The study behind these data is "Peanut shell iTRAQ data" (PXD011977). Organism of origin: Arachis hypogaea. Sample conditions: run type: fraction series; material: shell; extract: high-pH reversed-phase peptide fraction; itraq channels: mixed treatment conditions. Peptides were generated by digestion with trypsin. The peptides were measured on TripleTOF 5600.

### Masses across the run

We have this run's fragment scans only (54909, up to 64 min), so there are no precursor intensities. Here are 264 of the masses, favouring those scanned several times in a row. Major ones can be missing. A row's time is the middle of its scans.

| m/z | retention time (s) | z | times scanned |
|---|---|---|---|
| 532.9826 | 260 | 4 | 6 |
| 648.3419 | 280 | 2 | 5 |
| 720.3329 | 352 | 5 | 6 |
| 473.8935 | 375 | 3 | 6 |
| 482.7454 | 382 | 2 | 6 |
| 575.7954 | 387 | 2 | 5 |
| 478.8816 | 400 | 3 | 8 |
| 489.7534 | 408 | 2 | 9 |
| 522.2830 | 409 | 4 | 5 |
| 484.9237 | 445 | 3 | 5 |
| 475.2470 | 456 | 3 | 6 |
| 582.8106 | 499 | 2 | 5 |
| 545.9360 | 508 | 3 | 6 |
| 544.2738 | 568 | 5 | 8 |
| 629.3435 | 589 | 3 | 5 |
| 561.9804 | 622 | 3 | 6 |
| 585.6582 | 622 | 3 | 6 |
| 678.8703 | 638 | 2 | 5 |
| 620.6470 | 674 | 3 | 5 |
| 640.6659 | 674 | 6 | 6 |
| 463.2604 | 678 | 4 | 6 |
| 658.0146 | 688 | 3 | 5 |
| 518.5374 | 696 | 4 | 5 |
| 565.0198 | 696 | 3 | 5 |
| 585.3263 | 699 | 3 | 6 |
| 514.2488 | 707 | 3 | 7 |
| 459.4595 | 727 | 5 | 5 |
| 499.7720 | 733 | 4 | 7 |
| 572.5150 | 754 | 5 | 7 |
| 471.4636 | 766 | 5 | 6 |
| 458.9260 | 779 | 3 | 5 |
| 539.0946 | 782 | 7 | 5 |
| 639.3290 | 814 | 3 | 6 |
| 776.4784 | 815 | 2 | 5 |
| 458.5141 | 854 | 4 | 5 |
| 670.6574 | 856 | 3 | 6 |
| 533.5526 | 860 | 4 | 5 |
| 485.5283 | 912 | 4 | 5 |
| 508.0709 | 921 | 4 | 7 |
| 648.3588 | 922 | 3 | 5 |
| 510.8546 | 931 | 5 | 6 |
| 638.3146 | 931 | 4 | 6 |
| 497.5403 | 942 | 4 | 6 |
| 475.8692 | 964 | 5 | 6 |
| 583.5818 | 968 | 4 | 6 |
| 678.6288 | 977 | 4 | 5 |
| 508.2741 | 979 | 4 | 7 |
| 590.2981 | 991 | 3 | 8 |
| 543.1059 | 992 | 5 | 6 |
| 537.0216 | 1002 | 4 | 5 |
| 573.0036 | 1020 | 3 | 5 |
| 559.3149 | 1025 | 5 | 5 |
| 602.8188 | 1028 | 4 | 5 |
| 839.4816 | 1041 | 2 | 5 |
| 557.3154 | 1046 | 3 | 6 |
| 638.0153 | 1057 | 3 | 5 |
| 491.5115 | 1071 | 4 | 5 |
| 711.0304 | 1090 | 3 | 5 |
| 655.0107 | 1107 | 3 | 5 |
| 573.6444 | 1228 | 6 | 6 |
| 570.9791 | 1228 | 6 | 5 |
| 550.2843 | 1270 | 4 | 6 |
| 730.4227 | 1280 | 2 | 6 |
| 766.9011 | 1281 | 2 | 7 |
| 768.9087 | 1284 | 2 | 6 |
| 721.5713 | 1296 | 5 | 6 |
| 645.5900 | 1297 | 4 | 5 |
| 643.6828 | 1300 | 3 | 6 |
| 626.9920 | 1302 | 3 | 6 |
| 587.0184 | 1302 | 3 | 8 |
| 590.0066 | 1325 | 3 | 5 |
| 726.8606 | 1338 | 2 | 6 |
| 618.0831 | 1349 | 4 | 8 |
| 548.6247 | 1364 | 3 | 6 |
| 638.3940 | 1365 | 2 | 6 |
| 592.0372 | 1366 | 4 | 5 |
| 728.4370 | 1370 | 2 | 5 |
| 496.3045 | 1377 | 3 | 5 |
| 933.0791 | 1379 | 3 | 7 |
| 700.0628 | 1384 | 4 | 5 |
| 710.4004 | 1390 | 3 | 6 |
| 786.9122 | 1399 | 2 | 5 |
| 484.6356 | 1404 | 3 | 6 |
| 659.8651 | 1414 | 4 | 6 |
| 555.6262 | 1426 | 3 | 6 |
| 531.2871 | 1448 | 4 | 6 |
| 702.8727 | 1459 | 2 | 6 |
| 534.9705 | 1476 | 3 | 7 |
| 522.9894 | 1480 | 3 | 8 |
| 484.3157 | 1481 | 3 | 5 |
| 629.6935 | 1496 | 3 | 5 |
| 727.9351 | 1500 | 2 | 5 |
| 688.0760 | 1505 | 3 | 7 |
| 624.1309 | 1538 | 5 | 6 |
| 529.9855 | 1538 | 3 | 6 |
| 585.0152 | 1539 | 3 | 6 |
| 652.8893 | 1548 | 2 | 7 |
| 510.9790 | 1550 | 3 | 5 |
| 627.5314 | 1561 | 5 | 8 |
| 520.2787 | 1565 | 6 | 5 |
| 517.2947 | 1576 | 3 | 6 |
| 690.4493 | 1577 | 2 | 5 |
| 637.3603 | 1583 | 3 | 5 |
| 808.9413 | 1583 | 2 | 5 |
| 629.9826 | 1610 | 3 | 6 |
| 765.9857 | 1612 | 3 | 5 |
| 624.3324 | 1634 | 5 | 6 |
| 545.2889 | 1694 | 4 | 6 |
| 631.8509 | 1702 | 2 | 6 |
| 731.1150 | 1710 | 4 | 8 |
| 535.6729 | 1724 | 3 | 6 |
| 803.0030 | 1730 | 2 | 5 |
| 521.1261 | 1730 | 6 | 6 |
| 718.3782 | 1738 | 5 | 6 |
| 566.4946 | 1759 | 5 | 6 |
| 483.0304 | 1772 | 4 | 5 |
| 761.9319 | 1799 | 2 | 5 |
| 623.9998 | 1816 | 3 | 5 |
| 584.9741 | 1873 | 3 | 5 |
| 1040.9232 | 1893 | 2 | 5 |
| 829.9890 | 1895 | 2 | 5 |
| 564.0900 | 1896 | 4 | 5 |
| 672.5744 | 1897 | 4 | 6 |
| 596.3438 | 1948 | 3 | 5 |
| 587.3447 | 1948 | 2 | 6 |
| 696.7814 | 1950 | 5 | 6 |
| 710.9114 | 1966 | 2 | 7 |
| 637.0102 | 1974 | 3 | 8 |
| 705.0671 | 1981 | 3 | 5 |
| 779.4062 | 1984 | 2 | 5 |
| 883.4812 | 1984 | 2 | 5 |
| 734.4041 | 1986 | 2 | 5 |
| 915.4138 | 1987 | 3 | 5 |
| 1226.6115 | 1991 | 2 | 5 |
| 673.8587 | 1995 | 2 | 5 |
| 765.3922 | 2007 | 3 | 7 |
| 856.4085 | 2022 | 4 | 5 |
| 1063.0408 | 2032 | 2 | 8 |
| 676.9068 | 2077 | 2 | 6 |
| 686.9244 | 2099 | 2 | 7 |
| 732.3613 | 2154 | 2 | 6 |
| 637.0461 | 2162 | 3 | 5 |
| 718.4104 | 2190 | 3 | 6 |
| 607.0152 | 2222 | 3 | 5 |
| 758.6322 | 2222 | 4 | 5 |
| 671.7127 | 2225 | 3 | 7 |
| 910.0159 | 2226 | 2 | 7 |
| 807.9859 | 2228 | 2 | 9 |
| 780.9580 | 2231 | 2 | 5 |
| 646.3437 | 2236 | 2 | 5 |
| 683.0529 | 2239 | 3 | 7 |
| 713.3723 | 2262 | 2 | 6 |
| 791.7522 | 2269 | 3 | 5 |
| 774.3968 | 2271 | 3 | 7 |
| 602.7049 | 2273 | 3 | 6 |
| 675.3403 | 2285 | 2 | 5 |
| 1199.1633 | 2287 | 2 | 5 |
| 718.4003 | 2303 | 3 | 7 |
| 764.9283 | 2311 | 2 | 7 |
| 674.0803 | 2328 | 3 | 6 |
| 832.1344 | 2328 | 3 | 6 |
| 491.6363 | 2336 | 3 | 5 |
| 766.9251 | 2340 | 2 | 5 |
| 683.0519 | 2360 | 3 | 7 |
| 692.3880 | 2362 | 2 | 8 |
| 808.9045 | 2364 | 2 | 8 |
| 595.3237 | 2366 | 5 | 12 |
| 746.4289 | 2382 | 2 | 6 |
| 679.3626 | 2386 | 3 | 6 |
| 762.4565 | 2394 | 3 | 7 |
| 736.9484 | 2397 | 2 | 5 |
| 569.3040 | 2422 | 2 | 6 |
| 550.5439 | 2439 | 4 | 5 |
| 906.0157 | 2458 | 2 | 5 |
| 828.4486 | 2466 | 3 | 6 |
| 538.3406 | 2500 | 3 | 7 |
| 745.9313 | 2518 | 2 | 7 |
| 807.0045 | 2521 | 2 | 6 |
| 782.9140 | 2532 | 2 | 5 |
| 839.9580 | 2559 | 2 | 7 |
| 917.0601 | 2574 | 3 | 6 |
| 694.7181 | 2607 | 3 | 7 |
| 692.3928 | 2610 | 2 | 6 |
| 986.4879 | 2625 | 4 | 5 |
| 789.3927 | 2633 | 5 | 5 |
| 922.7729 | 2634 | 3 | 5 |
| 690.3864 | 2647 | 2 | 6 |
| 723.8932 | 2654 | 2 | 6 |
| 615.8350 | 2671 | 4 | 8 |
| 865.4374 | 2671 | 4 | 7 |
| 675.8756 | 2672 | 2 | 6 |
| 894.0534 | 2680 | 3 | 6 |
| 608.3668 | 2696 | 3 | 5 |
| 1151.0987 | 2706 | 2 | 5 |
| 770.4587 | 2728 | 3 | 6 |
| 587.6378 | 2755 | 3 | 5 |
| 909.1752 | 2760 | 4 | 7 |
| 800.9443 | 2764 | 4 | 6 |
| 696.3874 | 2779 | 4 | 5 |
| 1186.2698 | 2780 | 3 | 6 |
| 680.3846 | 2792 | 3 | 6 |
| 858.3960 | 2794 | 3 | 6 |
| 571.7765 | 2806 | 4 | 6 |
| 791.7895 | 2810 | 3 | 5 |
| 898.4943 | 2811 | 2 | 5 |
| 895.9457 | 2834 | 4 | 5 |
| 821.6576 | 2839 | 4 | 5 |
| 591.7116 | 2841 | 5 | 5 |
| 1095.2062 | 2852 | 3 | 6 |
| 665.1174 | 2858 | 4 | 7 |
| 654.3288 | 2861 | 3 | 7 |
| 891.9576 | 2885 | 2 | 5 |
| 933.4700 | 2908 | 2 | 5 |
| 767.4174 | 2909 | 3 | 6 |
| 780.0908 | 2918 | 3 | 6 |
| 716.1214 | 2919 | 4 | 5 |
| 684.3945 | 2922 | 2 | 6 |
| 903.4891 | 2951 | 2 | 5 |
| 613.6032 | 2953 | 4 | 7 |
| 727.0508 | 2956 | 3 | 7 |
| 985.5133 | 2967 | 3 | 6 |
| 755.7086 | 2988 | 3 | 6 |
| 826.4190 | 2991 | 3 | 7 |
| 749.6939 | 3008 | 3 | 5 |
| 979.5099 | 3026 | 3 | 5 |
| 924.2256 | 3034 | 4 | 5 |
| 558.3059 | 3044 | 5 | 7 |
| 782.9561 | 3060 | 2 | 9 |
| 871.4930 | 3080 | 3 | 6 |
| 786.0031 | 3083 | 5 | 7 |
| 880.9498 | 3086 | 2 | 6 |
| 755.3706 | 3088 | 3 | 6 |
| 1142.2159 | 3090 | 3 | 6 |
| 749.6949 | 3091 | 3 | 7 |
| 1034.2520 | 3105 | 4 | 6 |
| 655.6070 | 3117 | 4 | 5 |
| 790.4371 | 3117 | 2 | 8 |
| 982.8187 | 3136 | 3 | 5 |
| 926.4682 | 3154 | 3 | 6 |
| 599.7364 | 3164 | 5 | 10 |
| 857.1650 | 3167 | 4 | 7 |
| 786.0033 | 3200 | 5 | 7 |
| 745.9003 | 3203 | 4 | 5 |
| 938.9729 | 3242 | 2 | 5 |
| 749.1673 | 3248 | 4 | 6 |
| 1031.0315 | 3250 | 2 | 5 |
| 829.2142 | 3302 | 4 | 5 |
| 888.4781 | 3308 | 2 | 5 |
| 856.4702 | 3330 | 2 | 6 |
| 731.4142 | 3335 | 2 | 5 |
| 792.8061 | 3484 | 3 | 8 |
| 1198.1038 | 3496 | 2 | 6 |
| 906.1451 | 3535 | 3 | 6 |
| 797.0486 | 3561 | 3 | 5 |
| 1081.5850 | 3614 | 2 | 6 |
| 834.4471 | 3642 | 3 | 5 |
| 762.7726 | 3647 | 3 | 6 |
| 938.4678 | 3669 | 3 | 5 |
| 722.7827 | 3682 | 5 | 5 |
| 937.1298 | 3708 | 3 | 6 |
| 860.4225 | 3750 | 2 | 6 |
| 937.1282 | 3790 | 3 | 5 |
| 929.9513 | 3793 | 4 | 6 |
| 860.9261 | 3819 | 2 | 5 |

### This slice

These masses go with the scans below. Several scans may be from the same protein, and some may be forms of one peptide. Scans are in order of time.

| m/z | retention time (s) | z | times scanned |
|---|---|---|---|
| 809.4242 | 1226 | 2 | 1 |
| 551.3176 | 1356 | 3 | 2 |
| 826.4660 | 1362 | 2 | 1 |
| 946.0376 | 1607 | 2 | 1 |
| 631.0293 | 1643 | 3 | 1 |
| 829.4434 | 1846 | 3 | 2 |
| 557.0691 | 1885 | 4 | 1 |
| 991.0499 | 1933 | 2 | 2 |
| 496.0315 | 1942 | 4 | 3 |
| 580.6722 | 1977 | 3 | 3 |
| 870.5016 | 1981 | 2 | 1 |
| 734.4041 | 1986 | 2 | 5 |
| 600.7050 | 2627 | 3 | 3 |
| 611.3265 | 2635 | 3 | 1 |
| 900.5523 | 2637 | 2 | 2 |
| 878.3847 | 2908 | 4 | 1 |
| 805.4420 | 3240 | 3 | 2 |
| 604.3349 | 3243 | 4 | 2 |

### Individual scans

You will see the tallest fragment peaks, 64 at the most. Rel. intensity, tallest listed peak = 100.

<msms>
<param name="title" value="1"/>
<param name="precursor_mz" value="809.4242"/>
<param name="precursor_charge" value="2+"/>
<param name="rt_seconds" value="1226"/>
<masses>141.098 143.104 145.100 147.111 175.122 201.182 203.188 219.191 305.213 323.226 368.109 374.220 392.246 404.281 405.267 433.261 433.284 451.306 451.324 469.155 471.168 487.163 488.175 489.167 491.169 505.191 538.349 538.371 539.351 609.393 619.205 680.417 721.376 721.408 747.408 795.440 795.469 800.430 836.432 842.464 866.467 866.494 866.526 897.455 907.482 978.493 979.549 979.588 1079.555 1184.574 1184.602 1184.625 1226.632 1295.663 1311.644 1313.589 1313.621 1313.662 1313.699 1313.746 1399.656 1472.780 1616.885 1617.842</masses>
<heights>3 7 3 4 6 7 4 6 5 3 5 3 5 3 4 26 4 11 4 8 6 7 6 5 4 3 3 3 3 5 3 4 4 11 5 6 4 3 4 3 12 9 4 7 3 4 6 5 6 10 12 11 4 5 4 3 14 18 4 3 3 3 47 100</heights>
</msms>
Fragment annotation: y1 (175.122), y3 (374.220), y6 (721.408), y7 (836.432), y8 (907.482), y9 (978.493), y10 (1079.555), y11 (1226.632), b1 (392.246), b6 (897.455), p-H2O(2+) (800.430), intact tag (305.213)
Top hit: [+304.2054]-SFTAADYIAAQR (confidence 0.90)
From: Amidase domain-containing protein (Ahy_B10g100801, A0A444WXX6)

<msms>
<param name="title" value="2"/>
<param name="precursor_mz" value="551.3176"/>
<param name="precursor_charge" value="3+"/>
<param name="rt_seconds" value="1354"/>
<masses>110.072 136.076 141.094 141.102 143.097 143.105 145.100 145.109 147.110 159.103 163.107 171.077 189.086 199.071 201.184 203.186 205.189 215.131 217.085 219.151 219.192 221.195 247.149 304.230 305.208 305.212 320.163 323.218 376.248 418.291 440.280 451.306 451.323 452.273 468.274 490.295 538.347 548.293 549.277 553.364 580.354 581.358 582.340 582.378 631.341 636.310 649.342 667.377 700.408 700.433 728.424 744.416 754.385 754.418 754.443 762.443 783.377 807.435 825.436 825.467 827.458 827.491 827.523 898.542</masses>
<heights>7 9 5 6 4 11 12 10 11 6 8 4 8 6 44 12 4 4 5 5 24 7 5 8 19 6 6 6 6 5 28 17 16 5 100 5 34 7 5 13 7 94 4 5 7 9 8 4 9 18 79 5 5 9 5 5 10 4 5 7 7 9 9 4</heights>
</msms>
Fragment annotation: y1 (451.323), y2 (538.347), y4 (754.418), y5 (825.467), b1 (468.274), b2 (581.358), b3 (728.424), b4 (827.491), b5 (898.542), y5-H2O (807.435), a1 (440.280), a2 (553.364), a3 (700.433), imm(Y) (136.076), intact tag (305.212)
Top hit: [+304.2054]-YLFVASESK[+304.2054] (confidence 0.99)
From: Prolyl endopeptidase (Ahy_B09g099617, A0A444XV98)

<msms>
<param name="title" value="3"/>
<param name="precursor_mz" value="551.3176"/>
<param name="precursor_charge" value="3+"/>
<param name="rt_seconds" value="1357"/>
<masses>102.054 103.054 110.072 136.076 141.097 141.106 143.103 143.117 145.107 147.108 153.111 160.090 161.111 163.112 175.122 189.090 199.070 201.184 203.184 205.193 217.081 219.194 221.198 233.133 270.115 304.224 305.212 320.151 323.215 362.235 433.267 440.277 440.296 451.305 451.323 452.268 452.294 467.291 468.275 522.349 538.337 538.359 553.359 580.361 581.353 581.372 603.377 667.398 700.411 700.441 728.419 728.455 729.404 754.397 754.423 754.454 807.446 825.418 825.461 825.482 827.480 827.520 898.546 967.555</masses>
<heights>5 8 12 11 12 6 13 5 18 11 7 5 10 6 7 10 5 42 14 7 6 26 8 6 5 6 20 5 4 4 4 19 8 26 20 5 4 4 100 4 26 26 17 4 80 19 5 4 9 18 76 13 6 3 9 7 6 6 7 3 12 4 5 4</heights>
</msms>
The same precursor as scan 2 and at about the same time. Shared peaks include scan 2's b1, b2, b3, b5, y1, y2, y4 and y5.
Fragment annotation: y1 (451.323), y2 (538.359), y3 (667.398), y4 (754.423), y5 (825.461), b1 (468.275), b2 (581.353), b3 (728.419), b5 (898.546), y5-H2O (807.446), b6-H2O (967.555), a1 (440.277), a2 (553.359), a3 (700.441), SE-H2O internal (199.070), SE internal (217.081), imm(E) (102.054), imm(Y) (136.076), intact tag (305.212)
Top hit: [+304.2054]-YLFVASESK[+304.2054] (confidence 0.99)
From: Prolyl endopeptidase (Ahy_B09g099617, A0A444XV98)

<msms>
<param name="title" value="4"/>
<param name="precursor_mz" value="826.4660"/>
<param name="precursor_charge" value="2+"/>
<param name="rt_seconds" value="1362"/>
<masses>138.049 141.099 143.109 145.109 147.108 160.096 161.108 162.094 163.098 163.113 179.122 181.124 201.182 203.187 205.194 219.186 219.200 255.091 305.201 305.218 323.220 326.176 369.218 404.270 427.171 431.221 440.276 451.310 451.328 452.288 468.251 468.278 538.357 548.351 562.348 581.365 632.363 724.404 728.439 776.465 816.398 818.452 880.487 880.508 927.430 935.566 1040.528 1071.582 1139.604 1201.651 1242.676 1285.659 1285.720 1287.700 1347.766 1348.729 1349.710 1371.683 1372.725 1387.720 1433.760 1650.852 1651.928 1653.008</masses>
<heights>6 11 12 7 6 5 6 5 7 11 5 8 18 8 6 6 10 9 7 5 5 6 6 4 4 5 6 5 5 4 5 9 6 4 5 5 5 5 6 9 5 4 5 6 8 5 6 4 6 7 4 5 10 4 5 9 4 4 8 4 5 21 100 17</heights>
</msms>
Same neutral mass as scan 2, in a different charge state and at about the same time. The peaks in common include scan 2's b1, b2, b3 and y2.
Fragment annotation: y1 (451.310), y2 (538.357), y7 (1071.582), b1 (468.278), b2 (581.365), b3 (728.439), b8 (1201.651), b5-H2O (880.508), a1 (440.276)
Top hit: [+304.2054]-YLFVASESK[+304.2054] (confidence 0.90)
From: Prolyl endopeptidase (Ahy_B09g099617, A0A444XV98)

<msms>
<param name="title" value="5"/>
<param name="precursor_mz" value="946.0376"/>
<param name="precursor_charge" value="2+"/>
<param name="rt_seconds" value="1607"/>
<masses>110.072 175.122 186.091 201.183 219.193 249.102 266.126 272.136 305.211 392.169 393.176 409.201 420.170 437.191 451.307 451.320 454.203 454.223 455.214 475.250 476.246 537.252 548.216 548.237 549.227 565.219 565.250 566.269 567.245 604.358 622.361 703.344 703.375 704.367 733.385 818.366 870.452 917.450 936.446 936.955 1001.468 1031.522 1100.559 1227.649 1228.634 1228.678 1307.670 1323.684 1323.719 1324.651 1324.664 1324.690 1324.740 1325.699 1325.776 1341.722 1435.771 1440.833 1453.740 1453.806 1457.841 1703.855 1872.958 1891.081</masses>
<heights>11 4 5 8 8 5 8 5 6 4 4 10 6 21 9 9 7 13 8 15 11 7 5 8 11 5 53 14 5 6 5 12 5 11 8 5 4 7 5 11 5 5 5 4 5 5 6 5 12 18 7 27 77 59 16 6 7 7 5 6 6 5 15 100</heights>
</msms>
Fragment annotation: y1 (451.320), y10 (1457.841), b3 (604.358), b5 (870.452), b7 (1100.559), b8 (1228.634), b9 (1341.722), y10-NH3 (1440.833), b9-H2O (1323.719), b9-NH3 (1324.690), p (1891.081), imm(H) (110.072), intact tag (305.211)
Top hit: [+304.2054]-EGLEHMVQLVK[+304.2054] (confidence 0.90)
From: Enoyl reductase (ER) domain-containing protein (Ahy_B03g067317, A0A445A6F4)

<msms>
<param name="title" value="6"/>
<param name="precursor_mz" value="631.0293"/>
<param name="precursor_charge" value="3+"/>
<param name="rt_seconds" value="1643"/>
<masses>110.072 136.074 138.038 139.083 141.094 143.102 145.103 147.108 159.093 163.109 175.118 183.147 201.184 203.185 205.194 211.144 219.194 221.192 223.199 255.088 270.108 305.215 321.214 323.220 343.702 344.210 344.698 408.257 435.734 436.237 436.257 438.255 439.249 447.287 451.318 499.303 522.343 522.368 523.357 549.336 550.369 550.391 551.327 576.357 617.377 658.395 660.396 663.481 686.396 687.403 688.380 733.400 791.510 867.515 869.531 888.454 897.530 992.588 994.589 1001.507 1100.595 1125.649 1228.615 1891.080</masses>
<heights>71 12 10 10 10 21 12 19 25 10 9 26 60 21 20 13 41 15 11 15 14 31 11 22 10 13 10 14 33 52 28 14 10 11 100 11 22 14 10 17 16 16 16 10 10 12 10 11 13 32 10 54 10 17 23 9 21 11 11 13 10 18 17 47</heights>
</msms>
Fragment annotation: y1 (451.318), y2 (550.391), y3 (663.481), b4 (733.400), b5(2+) (435.734), b6 (1001.507), b8 (1228.615), a3 (576.357), p (1891.080), imm(H) (110.072), intact tag (305.215)
Top hit: [+304.2054]-EGLEHMVQLVK[+304.2054] (confidence 0.98)
From: Enoyl reductase (ER) domain-containing protein (Ahy_B03g067317, A0A445A6F4)

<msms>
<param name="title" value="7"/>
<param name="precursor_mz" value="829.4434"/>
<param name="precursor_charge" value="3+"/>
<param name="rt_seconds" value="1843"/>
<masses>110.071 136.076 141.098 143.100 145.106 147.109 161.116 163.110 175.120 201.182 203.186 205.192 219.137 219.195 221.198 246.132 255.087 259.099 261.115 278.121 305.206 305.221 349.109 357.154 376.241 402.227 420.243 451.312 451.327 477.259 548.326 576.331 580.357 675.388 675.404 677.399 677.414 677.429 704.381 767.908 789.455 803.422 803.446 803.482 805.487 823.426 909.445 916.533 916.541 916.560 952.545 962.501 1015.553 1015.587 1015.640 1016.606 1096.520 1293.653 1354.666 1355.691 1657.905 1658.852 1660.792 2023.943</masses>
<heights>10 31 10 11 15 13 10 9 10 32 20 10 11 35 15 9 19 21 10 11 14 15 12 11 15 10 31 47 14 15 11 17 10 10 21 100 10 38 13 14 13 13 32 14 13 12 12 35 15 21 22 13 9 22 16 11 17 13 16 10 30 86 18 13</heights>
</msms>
Fragment annotation: y1 (451.312), y2 (580.357), y3 (677.414), y4 (805.487), y5 (952.545), b1 (420.243), b2 (477.259), b3 (576.331), b4 (675.404), b5 (803.446), b6 (916.541), a3 (548.326), NNQ internal (357.154), imm(Y) (136.076)
Top hit: [+304.2054]-N[+0.9840]GVVQLVYNNQFQPEK[+304.2054] (confidence 0.99)
From: Peroxiredoxin Q, chloroplastic (Ahy_B04g068891, A0A444ZAX2)

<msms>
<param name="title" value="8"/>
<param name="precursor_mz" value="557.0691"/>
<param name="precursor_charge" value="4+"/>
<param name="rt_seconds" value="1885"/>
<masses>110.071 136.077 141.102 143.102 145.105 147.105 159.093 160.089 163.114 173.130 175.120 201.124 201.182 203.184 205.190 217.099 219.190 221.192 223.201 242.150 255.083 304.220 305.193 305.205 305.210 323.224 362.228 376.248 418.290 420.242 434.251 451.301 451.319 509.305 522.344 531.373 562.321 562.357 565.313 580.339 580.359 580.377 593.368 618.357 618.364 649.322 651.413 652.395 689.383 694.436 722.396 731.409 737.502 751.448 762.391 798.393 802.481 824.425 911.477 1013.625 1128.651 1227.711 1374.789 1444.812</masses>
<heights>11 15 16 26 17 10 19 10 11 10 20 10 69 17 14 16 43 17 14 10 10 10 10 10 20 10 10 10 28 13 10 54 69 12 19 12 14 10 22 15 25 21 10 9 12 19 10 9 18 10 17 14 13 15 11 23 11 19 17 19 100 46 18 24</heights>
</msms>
Fragment annotation: y1 (451.319), y2 (580.359), b1 (737.502), b3 (1013.625), b4 (1128.651), b5 (1227.711), b6 (1374.789), b7(2+) (731.409), y2-H2O (562.357), b7-NH3 (1444.812), b7-H2O(2+) (722.396), intact tag (305.210)
Top hit: [+304.2054]-K[+304.2054]FEDVFSLAEK[+304.2054] (confidence 0.99)
From: Mannosyl-oligosaccharide glucosidase (Ahy_B03g061827, A0A444ZS71)

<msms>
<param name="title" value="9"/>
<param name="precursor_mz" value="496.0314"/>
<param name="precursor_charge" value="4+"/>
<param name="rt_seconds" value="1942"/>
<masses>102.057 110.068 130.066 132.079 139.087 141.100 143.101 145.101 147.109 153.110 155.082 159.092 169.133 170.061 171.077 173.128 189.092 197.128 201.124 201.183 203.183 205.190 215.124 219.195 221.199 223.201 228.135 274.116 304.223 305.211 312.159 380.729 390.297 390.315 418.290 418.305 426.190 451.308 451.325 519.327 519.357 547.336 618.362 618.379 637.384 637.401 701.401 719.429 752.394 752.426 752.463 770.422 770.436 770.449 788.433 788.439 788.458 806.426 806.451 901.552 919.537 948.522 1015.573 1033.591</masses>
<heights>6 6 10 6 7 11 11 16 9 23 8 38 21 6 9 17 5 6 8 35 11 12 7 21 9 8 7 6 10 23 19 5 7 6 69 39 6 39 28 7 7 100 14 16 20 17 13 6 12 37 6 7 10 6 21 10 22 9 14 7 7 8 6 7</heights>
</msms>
Fragment annotation: y1 (451.325), y2 (637.401), y3 (752.426), b1 (418.290), b2 (547.336), b3 (618.379), b4 (719.429), b5 (806.451), b6 (919.537), b7 (1033.591), b4-H2O (701.401), b5-H2O (788.439), b7-H2O (1015.573), a1 (390.297), PVD internal (312.159), imm(E) (102.057), imm(W) (159.092)
Top hit: [+304.2054]-LEATSINPVDWK[+304.2054] (confidence 0.99)
From: Enoyl reductase (ER) domain-containing protein (Ahy_B03g067317, A0A445A6F4)

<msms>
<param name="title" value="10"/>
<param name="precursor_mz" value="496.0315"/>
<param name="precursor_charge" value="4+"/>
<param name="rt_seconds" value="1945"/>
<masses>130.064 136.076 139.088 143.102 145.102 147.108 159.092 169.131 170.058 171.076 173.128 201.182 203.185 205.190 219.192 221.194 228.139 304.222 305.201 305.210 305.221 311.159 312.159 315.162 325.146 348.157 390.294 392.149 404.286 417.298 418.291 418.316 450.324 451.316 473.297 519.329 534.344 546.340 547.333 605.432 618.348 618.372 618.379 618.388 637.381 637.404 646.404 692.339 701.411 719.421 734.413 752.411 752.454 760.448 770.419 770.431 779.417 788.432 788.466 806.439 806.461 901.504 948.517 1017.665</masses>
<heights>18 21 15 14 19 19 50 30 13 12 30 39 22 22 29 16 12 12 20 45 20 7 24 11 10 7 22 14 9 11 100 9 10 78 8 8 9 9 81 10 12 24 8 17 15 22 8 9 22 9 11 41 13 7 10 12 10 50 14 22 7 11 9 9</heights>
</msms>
Same precursor as scan 9 and at about the same time. The peaks in common include scan 9's b1, b2, b3, b4, b5, y1, y2 and y3.
Fragment annotation: y1 (451.316), y2 (637.404), y3 (752.411), b1 (418.291), b2 (547.333), b3 (618.379), b4 (719.421), b5 (806.461), y3-H2O (734.413), b4-H2O (701.411), b5-H2O (788.432), a1 (390.294), SIN internal (315.162), imm(W) (159.092), intact tag (305.210)
Top hit: [+304.2054]-LEATSINPVDWK[+304.2054] (confidence 0.99)
From: Enoyl reductase (ER) domain-containing protein (Ahy_B03g067317, A0A445A6F4)

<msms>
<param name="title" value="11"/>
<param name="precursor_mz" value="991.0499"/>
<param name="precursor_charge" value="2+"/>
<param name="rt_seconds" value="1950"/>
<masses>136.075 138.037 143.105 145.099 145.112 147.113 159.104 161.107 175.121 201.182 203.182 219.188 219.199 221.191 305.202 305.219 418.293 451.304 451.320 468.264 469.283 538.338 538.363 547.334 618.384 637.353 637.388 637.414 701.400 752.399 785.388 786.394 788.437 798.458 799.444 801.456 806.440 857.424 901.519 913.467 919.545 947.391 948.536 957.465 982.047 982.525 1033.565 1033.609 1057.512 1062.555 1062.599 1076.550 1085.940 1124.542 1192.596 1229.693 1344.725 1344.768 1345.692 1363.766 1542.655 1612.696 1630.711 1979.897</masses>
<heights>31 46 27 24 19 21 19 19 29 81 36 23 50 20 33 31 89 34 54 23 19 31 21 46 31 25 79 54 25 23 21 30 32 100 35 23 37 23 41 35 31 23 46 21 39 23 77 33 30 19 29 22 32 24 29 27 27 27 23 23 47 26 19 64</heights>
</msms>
The same neutral mass as scan 9, at another charge and at about the same time. The peaks in common include scan 9's b1, b2, b3, b5, b6, y1 and y2.
Fragment annotation: y1 (451.320), y2 (637.388), y5 (948.536), y6 (1062.599), y9 (1363.766), b1 (418.293), b2 (547.334), b3 (618.384), b5 (806.440), b6 (919.545), b7 (1033.565), b9 (1229.693), b10 (1344.725), b4-H2O (701.400), b5-H2O (788.437), b6-H2O (901.519), p-H2O(2+) (982.047)
Top hit: [+304.2054]-LEATSINPVDWK[+304.2054] (confidence 0.99)
From: Enoyl reductase (ER) domain-containing protein (Ahy_B03g067317, A0A445A6F4)

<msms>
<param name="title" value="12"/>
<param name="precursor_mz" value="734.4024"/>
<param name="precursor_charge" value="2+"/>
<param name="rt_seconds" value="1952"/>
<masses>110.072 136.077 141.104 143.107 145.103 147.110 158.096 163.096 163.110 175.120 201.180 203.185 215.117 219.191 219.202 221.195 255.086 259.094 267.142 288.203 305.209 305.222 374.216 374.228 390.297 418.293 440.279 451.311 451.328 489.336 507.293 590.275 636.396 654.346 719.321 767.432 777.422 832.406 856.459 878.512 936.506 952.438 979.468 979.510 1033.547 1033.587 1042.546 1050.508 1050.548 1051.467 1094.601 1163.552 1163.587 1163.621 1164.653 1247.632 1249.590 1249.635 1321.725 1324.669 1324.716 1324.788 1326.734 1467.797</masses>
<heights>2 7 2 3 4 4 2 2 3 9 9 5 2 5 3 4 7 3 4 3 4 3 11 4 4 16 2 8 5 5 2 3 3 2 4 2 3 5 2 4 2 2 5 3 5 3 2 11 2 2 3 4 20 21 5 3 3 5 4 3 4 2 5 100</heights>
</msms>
Fragment annotation: y1 (175.120), y4 (374.216), y6 (590.275), y7 (719.321), y8 (832.406), y9 (979.468), y10 (1050.508), b1 (418.293), b2 (489.336), b3 (636.396), b5 (878.512), b7 (1094.601), y2-NH3 (215.117), a1 (390.297), p (1467.797), intact tag (305.209)
Top hit: [+304.2054]-LAFLETDAAGR (confidence 0.99)
From: glycerol-3-phosphate dehydrogenase (Ahy_B09g098883, A0A444XT88)

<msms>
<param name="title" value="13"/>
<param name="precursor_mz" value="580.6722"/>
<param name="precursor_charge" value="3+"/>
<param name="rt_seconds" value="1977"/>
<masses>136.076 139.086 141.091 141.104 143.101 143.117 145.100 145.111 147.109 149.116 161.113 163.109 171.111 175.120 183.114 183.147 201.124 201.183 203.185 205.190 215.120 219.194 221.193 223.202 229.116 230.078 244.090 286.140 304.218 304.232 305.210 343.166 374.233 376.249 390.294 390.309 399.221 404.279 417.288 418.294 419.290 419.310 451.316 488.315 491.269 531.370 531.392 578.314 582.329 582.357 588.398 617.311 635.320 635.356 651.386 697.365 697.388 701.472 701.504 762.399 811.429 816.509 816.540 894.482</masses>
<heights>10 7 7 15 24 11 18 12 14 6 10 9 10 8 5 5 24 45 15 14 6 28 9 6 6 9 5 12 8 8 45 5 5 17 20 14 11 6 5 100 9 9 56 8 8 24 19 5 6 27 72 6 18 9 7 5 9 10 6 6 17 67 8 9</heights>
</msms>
Fragment annotation: y1 (451.316), y2 (582.357), y3 (697.388), y4 (811.429), b1 (418.294), b2 (531.370), b3 (588.398), b5 (816.509), a1 (390.294), GID internal (286.140), IGID internal (399.221), intact tag (305.210)
Top hit: [+304.2054]-IIGIDINDMK[+304.2054] (confidence 0.99)
From: Enoyl reductase (ER) domain-containing protein (Ahy_B03g067562, A0A445A7D5)

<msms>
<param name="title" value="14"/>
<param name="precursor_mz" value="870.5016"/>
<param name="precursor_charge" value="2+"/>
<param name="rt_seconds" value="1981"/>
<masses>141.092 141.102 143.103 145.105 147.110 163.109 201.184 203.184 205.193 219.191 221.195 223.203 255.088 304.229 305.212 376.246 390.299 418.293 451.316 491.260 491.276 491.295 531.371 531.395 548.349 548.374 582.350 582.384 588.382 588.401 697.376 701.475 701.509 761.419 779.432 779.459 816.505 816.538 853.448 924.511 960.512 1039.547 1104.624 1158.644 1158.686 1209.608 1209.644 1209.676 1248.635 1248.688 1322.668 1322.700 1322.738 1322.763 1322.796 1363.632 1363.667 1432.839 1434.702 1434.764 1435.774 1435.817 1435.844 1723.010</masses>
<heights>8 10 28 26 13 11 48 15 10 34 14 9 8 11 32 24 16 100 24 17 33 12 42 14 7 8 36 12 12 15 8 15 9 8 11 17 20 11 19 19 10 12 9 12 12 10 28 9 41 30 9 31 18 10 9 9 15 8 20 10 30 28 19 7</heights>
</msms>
Same neutral mass as scan 13, at another charge and at about the same time. Recurring here: scan 13's b1, b2, b3, b5, y1, y2 and y3.
Fragment annotation: y1 (451.316), y2 (582.350), y3 (697.376), y5 (924.511), y6 (1039.547), y8 (1209.644), y9 (1322.738), b1 (418.293), b2 (531.371), b3 (588.401), b4 (701.475), b5 (816.505), b8 (1158.686), a1 (390.299), intact tag (305.212)
Top hit: [+304.2054]-IIGIDINDMK[+304.2054] (confidence 0.99)
From: Enoyl reductase (ER) domain-containing protein (Ahy_B03g067562, A0A445A7D5)

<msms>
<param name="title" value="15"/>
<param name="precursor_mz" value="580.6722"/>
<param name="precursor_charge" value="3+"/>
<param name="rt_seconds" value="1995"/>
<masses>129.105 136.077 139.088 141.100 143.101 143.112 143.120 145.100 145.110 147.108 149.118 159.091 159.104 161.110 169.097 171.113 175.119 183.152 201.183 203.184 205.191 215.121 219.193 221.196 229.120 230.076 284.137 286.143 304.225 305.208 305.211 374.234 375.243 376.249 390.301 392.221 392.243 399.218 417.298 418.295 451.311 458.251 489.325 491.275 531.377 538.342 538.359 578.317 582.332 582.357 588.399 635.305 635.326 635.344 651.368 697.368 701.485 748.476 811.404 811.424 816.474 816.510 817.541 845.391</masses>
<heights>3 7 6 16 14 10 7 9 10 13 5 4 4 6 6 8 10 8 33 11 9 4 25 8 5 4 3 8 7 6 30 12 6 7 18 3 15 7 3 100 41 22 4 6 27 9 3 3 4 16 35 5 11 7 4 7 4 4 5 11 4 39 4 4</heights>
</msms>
Same precursor as scan 13 and at about the same time. The peaks in common include that scan's b1, b2, b3, b5, y1, y2 and y4.
Fragment annotation: y1 (451.311), y2 (582.357), y4 (811.424), b1 (418.295), b2 (531.377), b3 (588.399), b4 (701.485), b5 (816.510), a1 (390.301), intact tag (305.211)
Top hit: [+304.2054]-IIGIDINDMK[+304.2054] (confidence 0.99)
From: Enoyl reductase (ER) domain-containing protein (Ahy_B03g067562, A0A445A7D5)

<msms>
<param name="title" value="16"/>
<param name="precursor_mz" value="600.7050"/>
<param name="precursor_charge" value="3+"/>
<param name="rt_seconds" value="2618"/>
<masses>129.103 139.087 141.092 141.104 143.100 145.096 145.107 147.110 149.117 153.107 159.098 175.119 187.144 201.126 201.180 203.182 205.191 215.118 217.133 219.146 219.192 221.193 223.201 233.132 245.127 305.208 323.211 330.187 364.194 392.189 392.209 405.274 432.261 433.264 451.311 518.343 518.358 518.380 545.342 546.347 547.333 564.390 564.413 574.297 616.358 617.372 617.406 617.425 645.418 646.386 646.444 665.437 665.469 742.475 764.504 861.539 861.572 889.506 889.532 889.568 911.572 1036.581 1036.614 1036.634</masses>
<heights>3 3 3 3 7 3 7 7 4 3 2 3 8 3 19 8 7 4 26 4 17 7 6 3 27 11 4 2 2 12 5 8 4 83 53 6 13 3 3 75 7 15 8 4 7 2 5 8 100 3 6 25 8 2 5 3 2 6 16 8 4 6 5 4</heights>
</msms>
Fragment annotation: y1 (451.311), y2 (564.390), y3 (665.437), y4 (764.504), y5 (911.572), b1 (433.264), b2 (546.347), b3 (645.418), b4 (742.475), b5 (889.532), b6 (1036.614), a1 (405.274), a2 (518.358), a3 (617.425), a5 (861.539), PF internal (245.127), PFF internal (392.189), intact tag (305.208)
Top hit: [+304.2054]-QLVPFFVTIK[+304.2054] (confidence 0.99)
From: Enoyl reductase (ER) domain-containing protein (Ahy_B03g067317, A0A445A6F4)

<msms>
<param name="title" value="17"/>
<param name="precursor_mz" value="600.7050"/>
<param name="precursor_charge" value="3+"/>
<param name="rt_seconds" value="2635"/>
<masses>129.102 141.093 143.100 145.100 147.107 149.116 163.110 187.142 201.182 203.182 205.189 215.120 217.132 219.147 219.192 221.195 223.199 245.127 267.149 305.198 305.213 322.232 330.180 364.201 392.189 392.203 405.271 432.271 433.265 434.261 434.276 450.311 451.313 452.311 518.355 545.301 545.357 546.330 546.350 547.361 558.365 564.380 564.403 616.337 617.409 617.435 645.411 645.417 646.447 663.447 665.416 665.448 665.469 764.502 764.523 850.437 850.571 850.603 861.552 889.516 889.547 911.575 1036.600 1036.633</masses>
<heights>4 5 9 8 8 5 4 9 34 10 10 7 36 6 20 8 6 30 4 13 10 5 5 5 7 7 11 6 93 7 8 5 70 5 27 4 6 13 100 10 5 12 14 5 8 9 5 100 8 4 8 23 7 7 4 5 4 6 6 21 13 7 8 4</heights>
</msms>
The same precursor as scan 16 and at about the same time. Shared peaks include scan 16's b2, b3, b5, b6, y1, y2, y3 and y5.
Fragment annotation: y1 (451.313), y2 (564.403), y3 (665.448), y4 (764.523), y5 (911.575), b1 (433.265), b2 (546.350), b3 (645.417), b5 (889.547), b6 (1036.600), y2-NH3 (547.361), a1 (405.271), a2 (518.355), a3 (617.435), PF-CO internal (217.132), PF internal (245.127)
Top hit: [+304.2054]-QLVPFFVTIK[+304.2054] (confidence 0.99)
From: Enoyl reductase (ER) domain-containing protein (Ahy_B03g067317, A0A445A6F4)

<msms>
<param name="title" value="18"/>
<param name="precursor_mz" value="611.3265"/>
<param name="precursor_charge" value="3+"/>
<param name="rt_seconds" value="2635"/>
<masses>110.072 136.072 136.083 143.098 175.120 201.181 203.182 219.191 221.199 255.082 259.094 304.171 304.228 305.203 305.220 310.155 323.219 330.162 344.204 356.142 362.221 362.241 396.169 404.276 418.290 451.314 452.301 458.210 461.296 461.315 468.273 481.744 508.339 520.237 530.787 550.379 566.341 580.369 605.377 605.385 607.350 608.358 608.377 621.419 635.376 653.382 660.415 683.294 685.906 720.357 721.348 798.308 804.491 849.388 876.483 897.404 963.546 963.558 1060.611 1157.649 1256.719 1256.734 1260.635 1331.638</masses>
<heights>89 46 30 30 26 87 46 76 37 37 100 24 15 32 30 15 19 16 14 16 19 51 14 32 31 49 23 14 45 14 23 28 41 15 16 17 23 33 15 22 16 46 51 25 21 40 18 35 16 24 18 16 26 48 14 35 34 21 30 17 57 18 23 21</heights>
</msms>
Fragment annotation: y1 (175.120), y4 (520.237), y5 (683.294), y7 (897.404), b1 (362.241), b2 (461.296), b3 (608.377), b5-H2O (804.491), a3 (580.369)
Top hit: [+304.2054]-GVFITIVDYSEER (confidence 0.98)
From: Enoyl reductase (ER) domain-containing protein (Ahy_A10g049260, A0A445B6U9)

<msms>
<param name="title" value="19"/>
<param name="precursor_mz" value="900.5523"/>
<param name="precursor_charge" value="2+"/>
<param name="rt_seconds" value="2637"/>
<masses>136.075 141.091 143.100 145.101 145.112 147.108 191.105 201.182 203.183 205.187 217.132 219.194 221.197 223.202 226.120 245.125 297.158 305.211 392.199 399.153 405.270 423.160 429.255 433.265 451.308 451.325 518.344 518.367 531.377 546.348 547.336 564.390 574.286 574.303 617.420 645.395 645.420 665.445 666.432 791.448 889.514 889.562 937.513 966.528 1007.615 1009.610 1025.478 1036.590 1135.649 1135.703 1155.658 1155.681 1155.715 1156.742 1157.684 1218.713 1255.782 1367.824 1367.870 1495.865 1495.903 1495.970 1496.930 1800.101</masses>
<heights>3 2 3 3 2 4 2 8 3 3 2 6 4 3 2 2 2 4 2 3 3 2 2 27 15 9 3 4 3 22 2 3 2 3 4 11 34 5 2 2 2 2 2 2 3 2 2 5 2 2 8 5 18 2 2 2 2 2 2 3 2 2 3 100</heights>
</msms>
The same neutral mass as scan 16, at another charge and at about the same time. Shared peaks include that scan's b1, b2, b3 and y3.
Fragment annotation: y1 (451.325), y3 (665.445), y7 (1155.715), y9 (1367.870), b1 (433.265), b2 (546.348), b3 (645.420), b5 (889.562), b7 (1135.703), b8-H2O (1218.713), a1 (405.270), a2 (518.367), a3 (617.420), PFF internal (392.199)
Top hit: [+304.2054]-QLVPFFVTIK[+304.2054] (confidence 0.99)
From: Enoyl reductase (ER) domain-containing protein (Ahy_B03g067317, A0A445A6F4)

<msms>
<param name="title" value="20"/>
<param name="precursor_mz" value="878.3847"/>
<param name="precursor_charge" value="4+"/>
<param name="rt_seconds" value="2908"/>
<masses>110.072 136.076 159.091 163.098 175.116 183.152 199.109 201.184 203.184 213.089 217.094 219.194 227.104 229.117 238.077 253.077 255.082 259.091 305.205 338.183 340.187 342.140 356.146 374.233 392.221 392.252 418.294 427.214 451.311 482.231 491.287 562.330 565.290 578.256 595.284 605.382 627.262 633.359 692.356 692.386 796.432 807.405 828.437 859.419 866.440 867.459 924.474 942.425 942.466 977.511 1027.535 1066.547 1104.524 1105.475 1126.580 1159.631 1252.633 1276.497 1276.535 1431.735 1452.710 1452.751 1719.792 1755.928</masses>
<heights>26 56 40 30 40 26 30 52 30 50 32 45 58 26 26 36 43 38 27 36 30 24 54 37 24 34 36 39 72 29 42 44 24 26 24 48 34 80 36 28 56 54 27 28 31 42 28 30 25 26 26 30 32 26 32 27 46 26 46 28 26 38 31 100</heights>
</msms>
Fragment annotation: y1 (175.116), y2 (338.183), y4 (595.284), y11 (1276.535), b1 (491.287), b2 (562.330), b3 (633.359), b4 (796.432), b5 (867.459), b6 (924.474), y4-NH3 (578.256), a3 (605.382), imm(Y) (136.076), imm(W) (159.091)
Top hit: [+304.2054]-WAAYAGPGGWNDPDMLEVGN[+0.9840]GGMTYQEYR (confidence 0.80); [+304.2054]-WAAYAGPGGWN[+0.9840]DPDMLEVGNGGMTYQEYR (confidence 0.05)
From: Alpha-galactosidase (Ahy_A10g048738, A0A445B5X3)

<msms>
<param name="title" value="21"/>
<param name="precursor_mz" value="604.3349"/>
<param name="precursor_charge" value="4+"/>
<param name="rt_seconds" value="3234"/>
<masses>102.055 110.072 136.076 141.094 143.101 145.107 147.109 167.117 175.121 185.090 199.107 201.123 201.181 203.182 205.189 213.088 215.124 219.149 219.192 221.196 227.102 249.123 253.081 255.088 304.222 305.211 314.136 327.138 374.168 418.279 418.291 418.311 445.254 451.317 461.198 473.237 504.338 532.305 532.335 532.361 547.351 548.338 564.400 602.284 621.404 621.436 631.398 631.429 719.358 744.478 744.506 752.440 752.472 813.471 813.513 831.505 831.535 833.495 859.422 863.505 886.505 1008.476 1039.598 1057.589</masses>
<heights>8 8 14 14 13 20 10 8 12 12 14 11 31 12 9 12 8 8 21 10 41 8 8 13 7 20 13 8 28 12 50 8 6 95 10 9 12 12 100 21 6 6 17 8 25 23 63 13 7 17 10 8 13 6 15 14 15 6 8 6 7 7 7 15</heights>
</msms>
Fragment annotation: y1 (451.317), y2 (564.400), y4 (752.472), b1 (418.291), b2 (532.335), b3 (631.398), b4 (744.506), b5 (831.535), y5-H2O (863.505), b5-H2O (813.513), b7-H2O (1039.598), a2 (504.338), SPE internal (314.136), PEF internal (374.168), SPEF internal (461.198), PEFV internal (473.237), PEFVE internal (602.284), imm(E) (102.055), intact tag (305.211)
Top hit: [+304.2054]-INVLSPEFVETEMGLK[+304.2054] (confidence 0.99)
From: Enoyl reductase (ER) domain-containing protein (Ahy_A10g049260, A0A445B6U9)

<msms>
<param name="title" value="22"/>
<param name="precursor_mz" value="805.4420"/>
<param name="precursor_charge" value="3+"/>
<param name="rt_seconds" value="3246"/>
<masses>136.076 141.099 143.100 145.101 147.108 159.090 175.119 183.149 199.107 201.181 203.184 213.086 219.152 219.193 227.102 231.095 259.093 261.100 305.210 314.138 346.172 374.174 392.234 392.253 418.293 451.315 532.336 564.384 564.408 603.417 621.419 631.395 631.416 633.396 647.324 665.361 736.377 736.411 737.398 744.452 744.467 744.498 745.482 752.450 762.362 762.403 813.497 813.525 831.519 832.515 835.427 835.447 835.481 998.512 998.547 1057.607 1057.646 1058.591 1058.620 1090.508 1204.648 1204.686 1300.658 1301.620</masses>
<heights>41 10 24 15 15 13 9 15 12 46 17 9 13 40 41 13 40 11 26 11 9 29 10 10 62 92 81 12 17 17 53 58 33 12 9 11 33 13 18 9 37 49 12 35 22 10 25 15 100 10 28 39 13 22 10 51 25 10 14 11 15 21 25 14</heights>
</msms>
Same neutral mass as scan 21, at another charge and at about the same time. Recurring here: that scan's b1, b2, b4, b5, y1 and y2.
Fragment annotation: y1 (451.315), y2 (564.408), y3 (621.419), y4 (752.450), b1 (418.293), b2 (532.336), b3 (631.416), b4 (744.498), b5 (831.519), b7 (1057.607), b8 (1204.686), b5-H2O (813.525), a3 (603.417), intact tag (305.210), b5 13C (832.515), b7 13C (1058.620)
Top hit: [+304.2054]-INVLSPEFVETEMGLK[+304.2054] (confidence 0.99)
From: Enoyl reductase (ER) domain-containing protein (Ahy_A10g049260, A0A445B6U9)

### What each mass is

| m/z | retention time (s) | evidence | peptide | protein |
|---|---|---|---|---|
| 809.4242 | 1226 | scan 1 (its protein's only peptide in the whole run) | [+304.2054]-SFTAADYIAAQR | Amidase domain-containing protein (A0A444WXX6) (rests on one peptide) |
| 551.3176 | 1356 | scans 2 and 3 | [+304.2054]-YLFVASESK[+304.2054] | Prolyl endopeptidase (A0A444XV98) |
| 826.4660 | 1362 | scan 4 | [+304.2054]-YLFVASESK[+304.2054] | Prolyl endopeptidase (A0A444XV98) |
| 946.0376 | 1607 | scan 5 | [+304.2054]-EGLEHMVQLVK[+304.2054] | Enoyl reductase (ER) domain-containing protein (A0A445A6F4) |
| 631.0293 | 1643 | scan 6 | [+304.2054]-EGLEHMVQLVK[+304.2054] | Enoyl reductase (ER) domain-containing protein (A0A445A6F4) |
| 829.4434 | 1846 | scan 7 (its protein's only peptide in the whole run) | [+304.2054]-N[+0.9840]GVVQLVYNNQFQPEK[+304.2054] | Peroxiredoxin Q, chloroplastic (A0A444ZAX2) (rests on one peptide) |
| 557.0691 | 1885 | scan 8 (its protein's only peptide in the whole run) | [+304.2054]-K[+304.2054]FEDVFSLAEK[+304.2054] | Mannosyl-oligosaccharide glucosidase (A0A444ZS71) (rests on one peptide) |
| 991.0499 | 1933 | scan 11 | [+304.2054]-LEATSINPVDWK[+304.2054] | Enoyl reductase (ER) domain-containing protein (A0A445A6F4) |
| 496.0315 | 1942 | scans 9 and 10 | [+304.2054]-LEATSINPVDWK[+304.2054] | Enoyl reductase (ER) domain-containing protein (A0A445A6F4) |
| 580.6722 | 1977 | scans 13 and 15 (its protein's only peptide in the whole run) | [+304.2054]-IIGIDINDMK[+304.2054] | Enoyl reductase (ER) domain-containing protein (A0A445A7D5) (rests on one peptide) |
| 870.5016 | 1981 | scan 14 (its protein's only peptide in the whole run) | [+304.2054]-IIGIDINDMK[+304.2054] | Enoyl reductase (ER) domain-containing protein (A0A445A7D5) (rests on one peptide) |
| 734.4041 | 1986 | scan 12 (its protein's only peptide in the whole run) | [+304.2054]-LAFLETDAAGR | glycerol-3-phosphate dehydrogenase (A0A444XT88) (rests on one peptide) |
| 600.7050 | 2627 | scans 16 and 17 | [+304.2054]-QLVPFFVTIK[+304.2054] | Enoyl reductase (ER) domain-containing protein (A0A445A6F4) |
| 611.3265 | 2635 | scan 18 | [+304.2054]-GVFITIVDYSEER | Enoyl reductase (ER) domain-containing protein (A0A445B6U9) |
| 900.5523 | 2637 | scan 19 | [+304.2054]-QLVPFFVTIK[+304.2054] | Enoyl reductase (ER) domain-containing protein (A0A445A6F4) |
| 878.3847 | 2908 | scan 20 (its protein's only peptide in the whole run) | [+304.2054]-WAAYAGPGGWNDPDMLEVGN[+0.9840]GGMTYQEYR (uncertain) | Alpha-galactosidase (A0A445B5X3) (rests on one peptide) |
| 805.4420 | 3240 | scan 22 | [+304.2054]-INVLSPEFVETEMGLK[+304.2054] | Enoyl reductase (ER) domain-containing protein (A0A445B6U9) |
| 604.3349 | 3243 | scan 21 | [+304.2054]-INVLSPEFVETEMGLK[+304.2054] | Enoyl reductase (ER) domain-containing protein (A0A445B6U9) |

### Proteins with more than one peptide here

- Scans 5, 6, 9, 10, 11, 16, 17 and 19: 3 peptides of Enoyl reductase (ER) domain-containing protein (Ahy_B03g067317, A0A445A6F4). These scans cover residues 49-60, 281-290 and 292-302 of its 339 residues.
- Scans 18, 21 and 22: 2 peptides of Enoyl reductase (ER) domain-containing protein (Ahy_A10g049260, A0A445B6U9). These scans cover residues 30-42 and 192-207 of its 633 residues.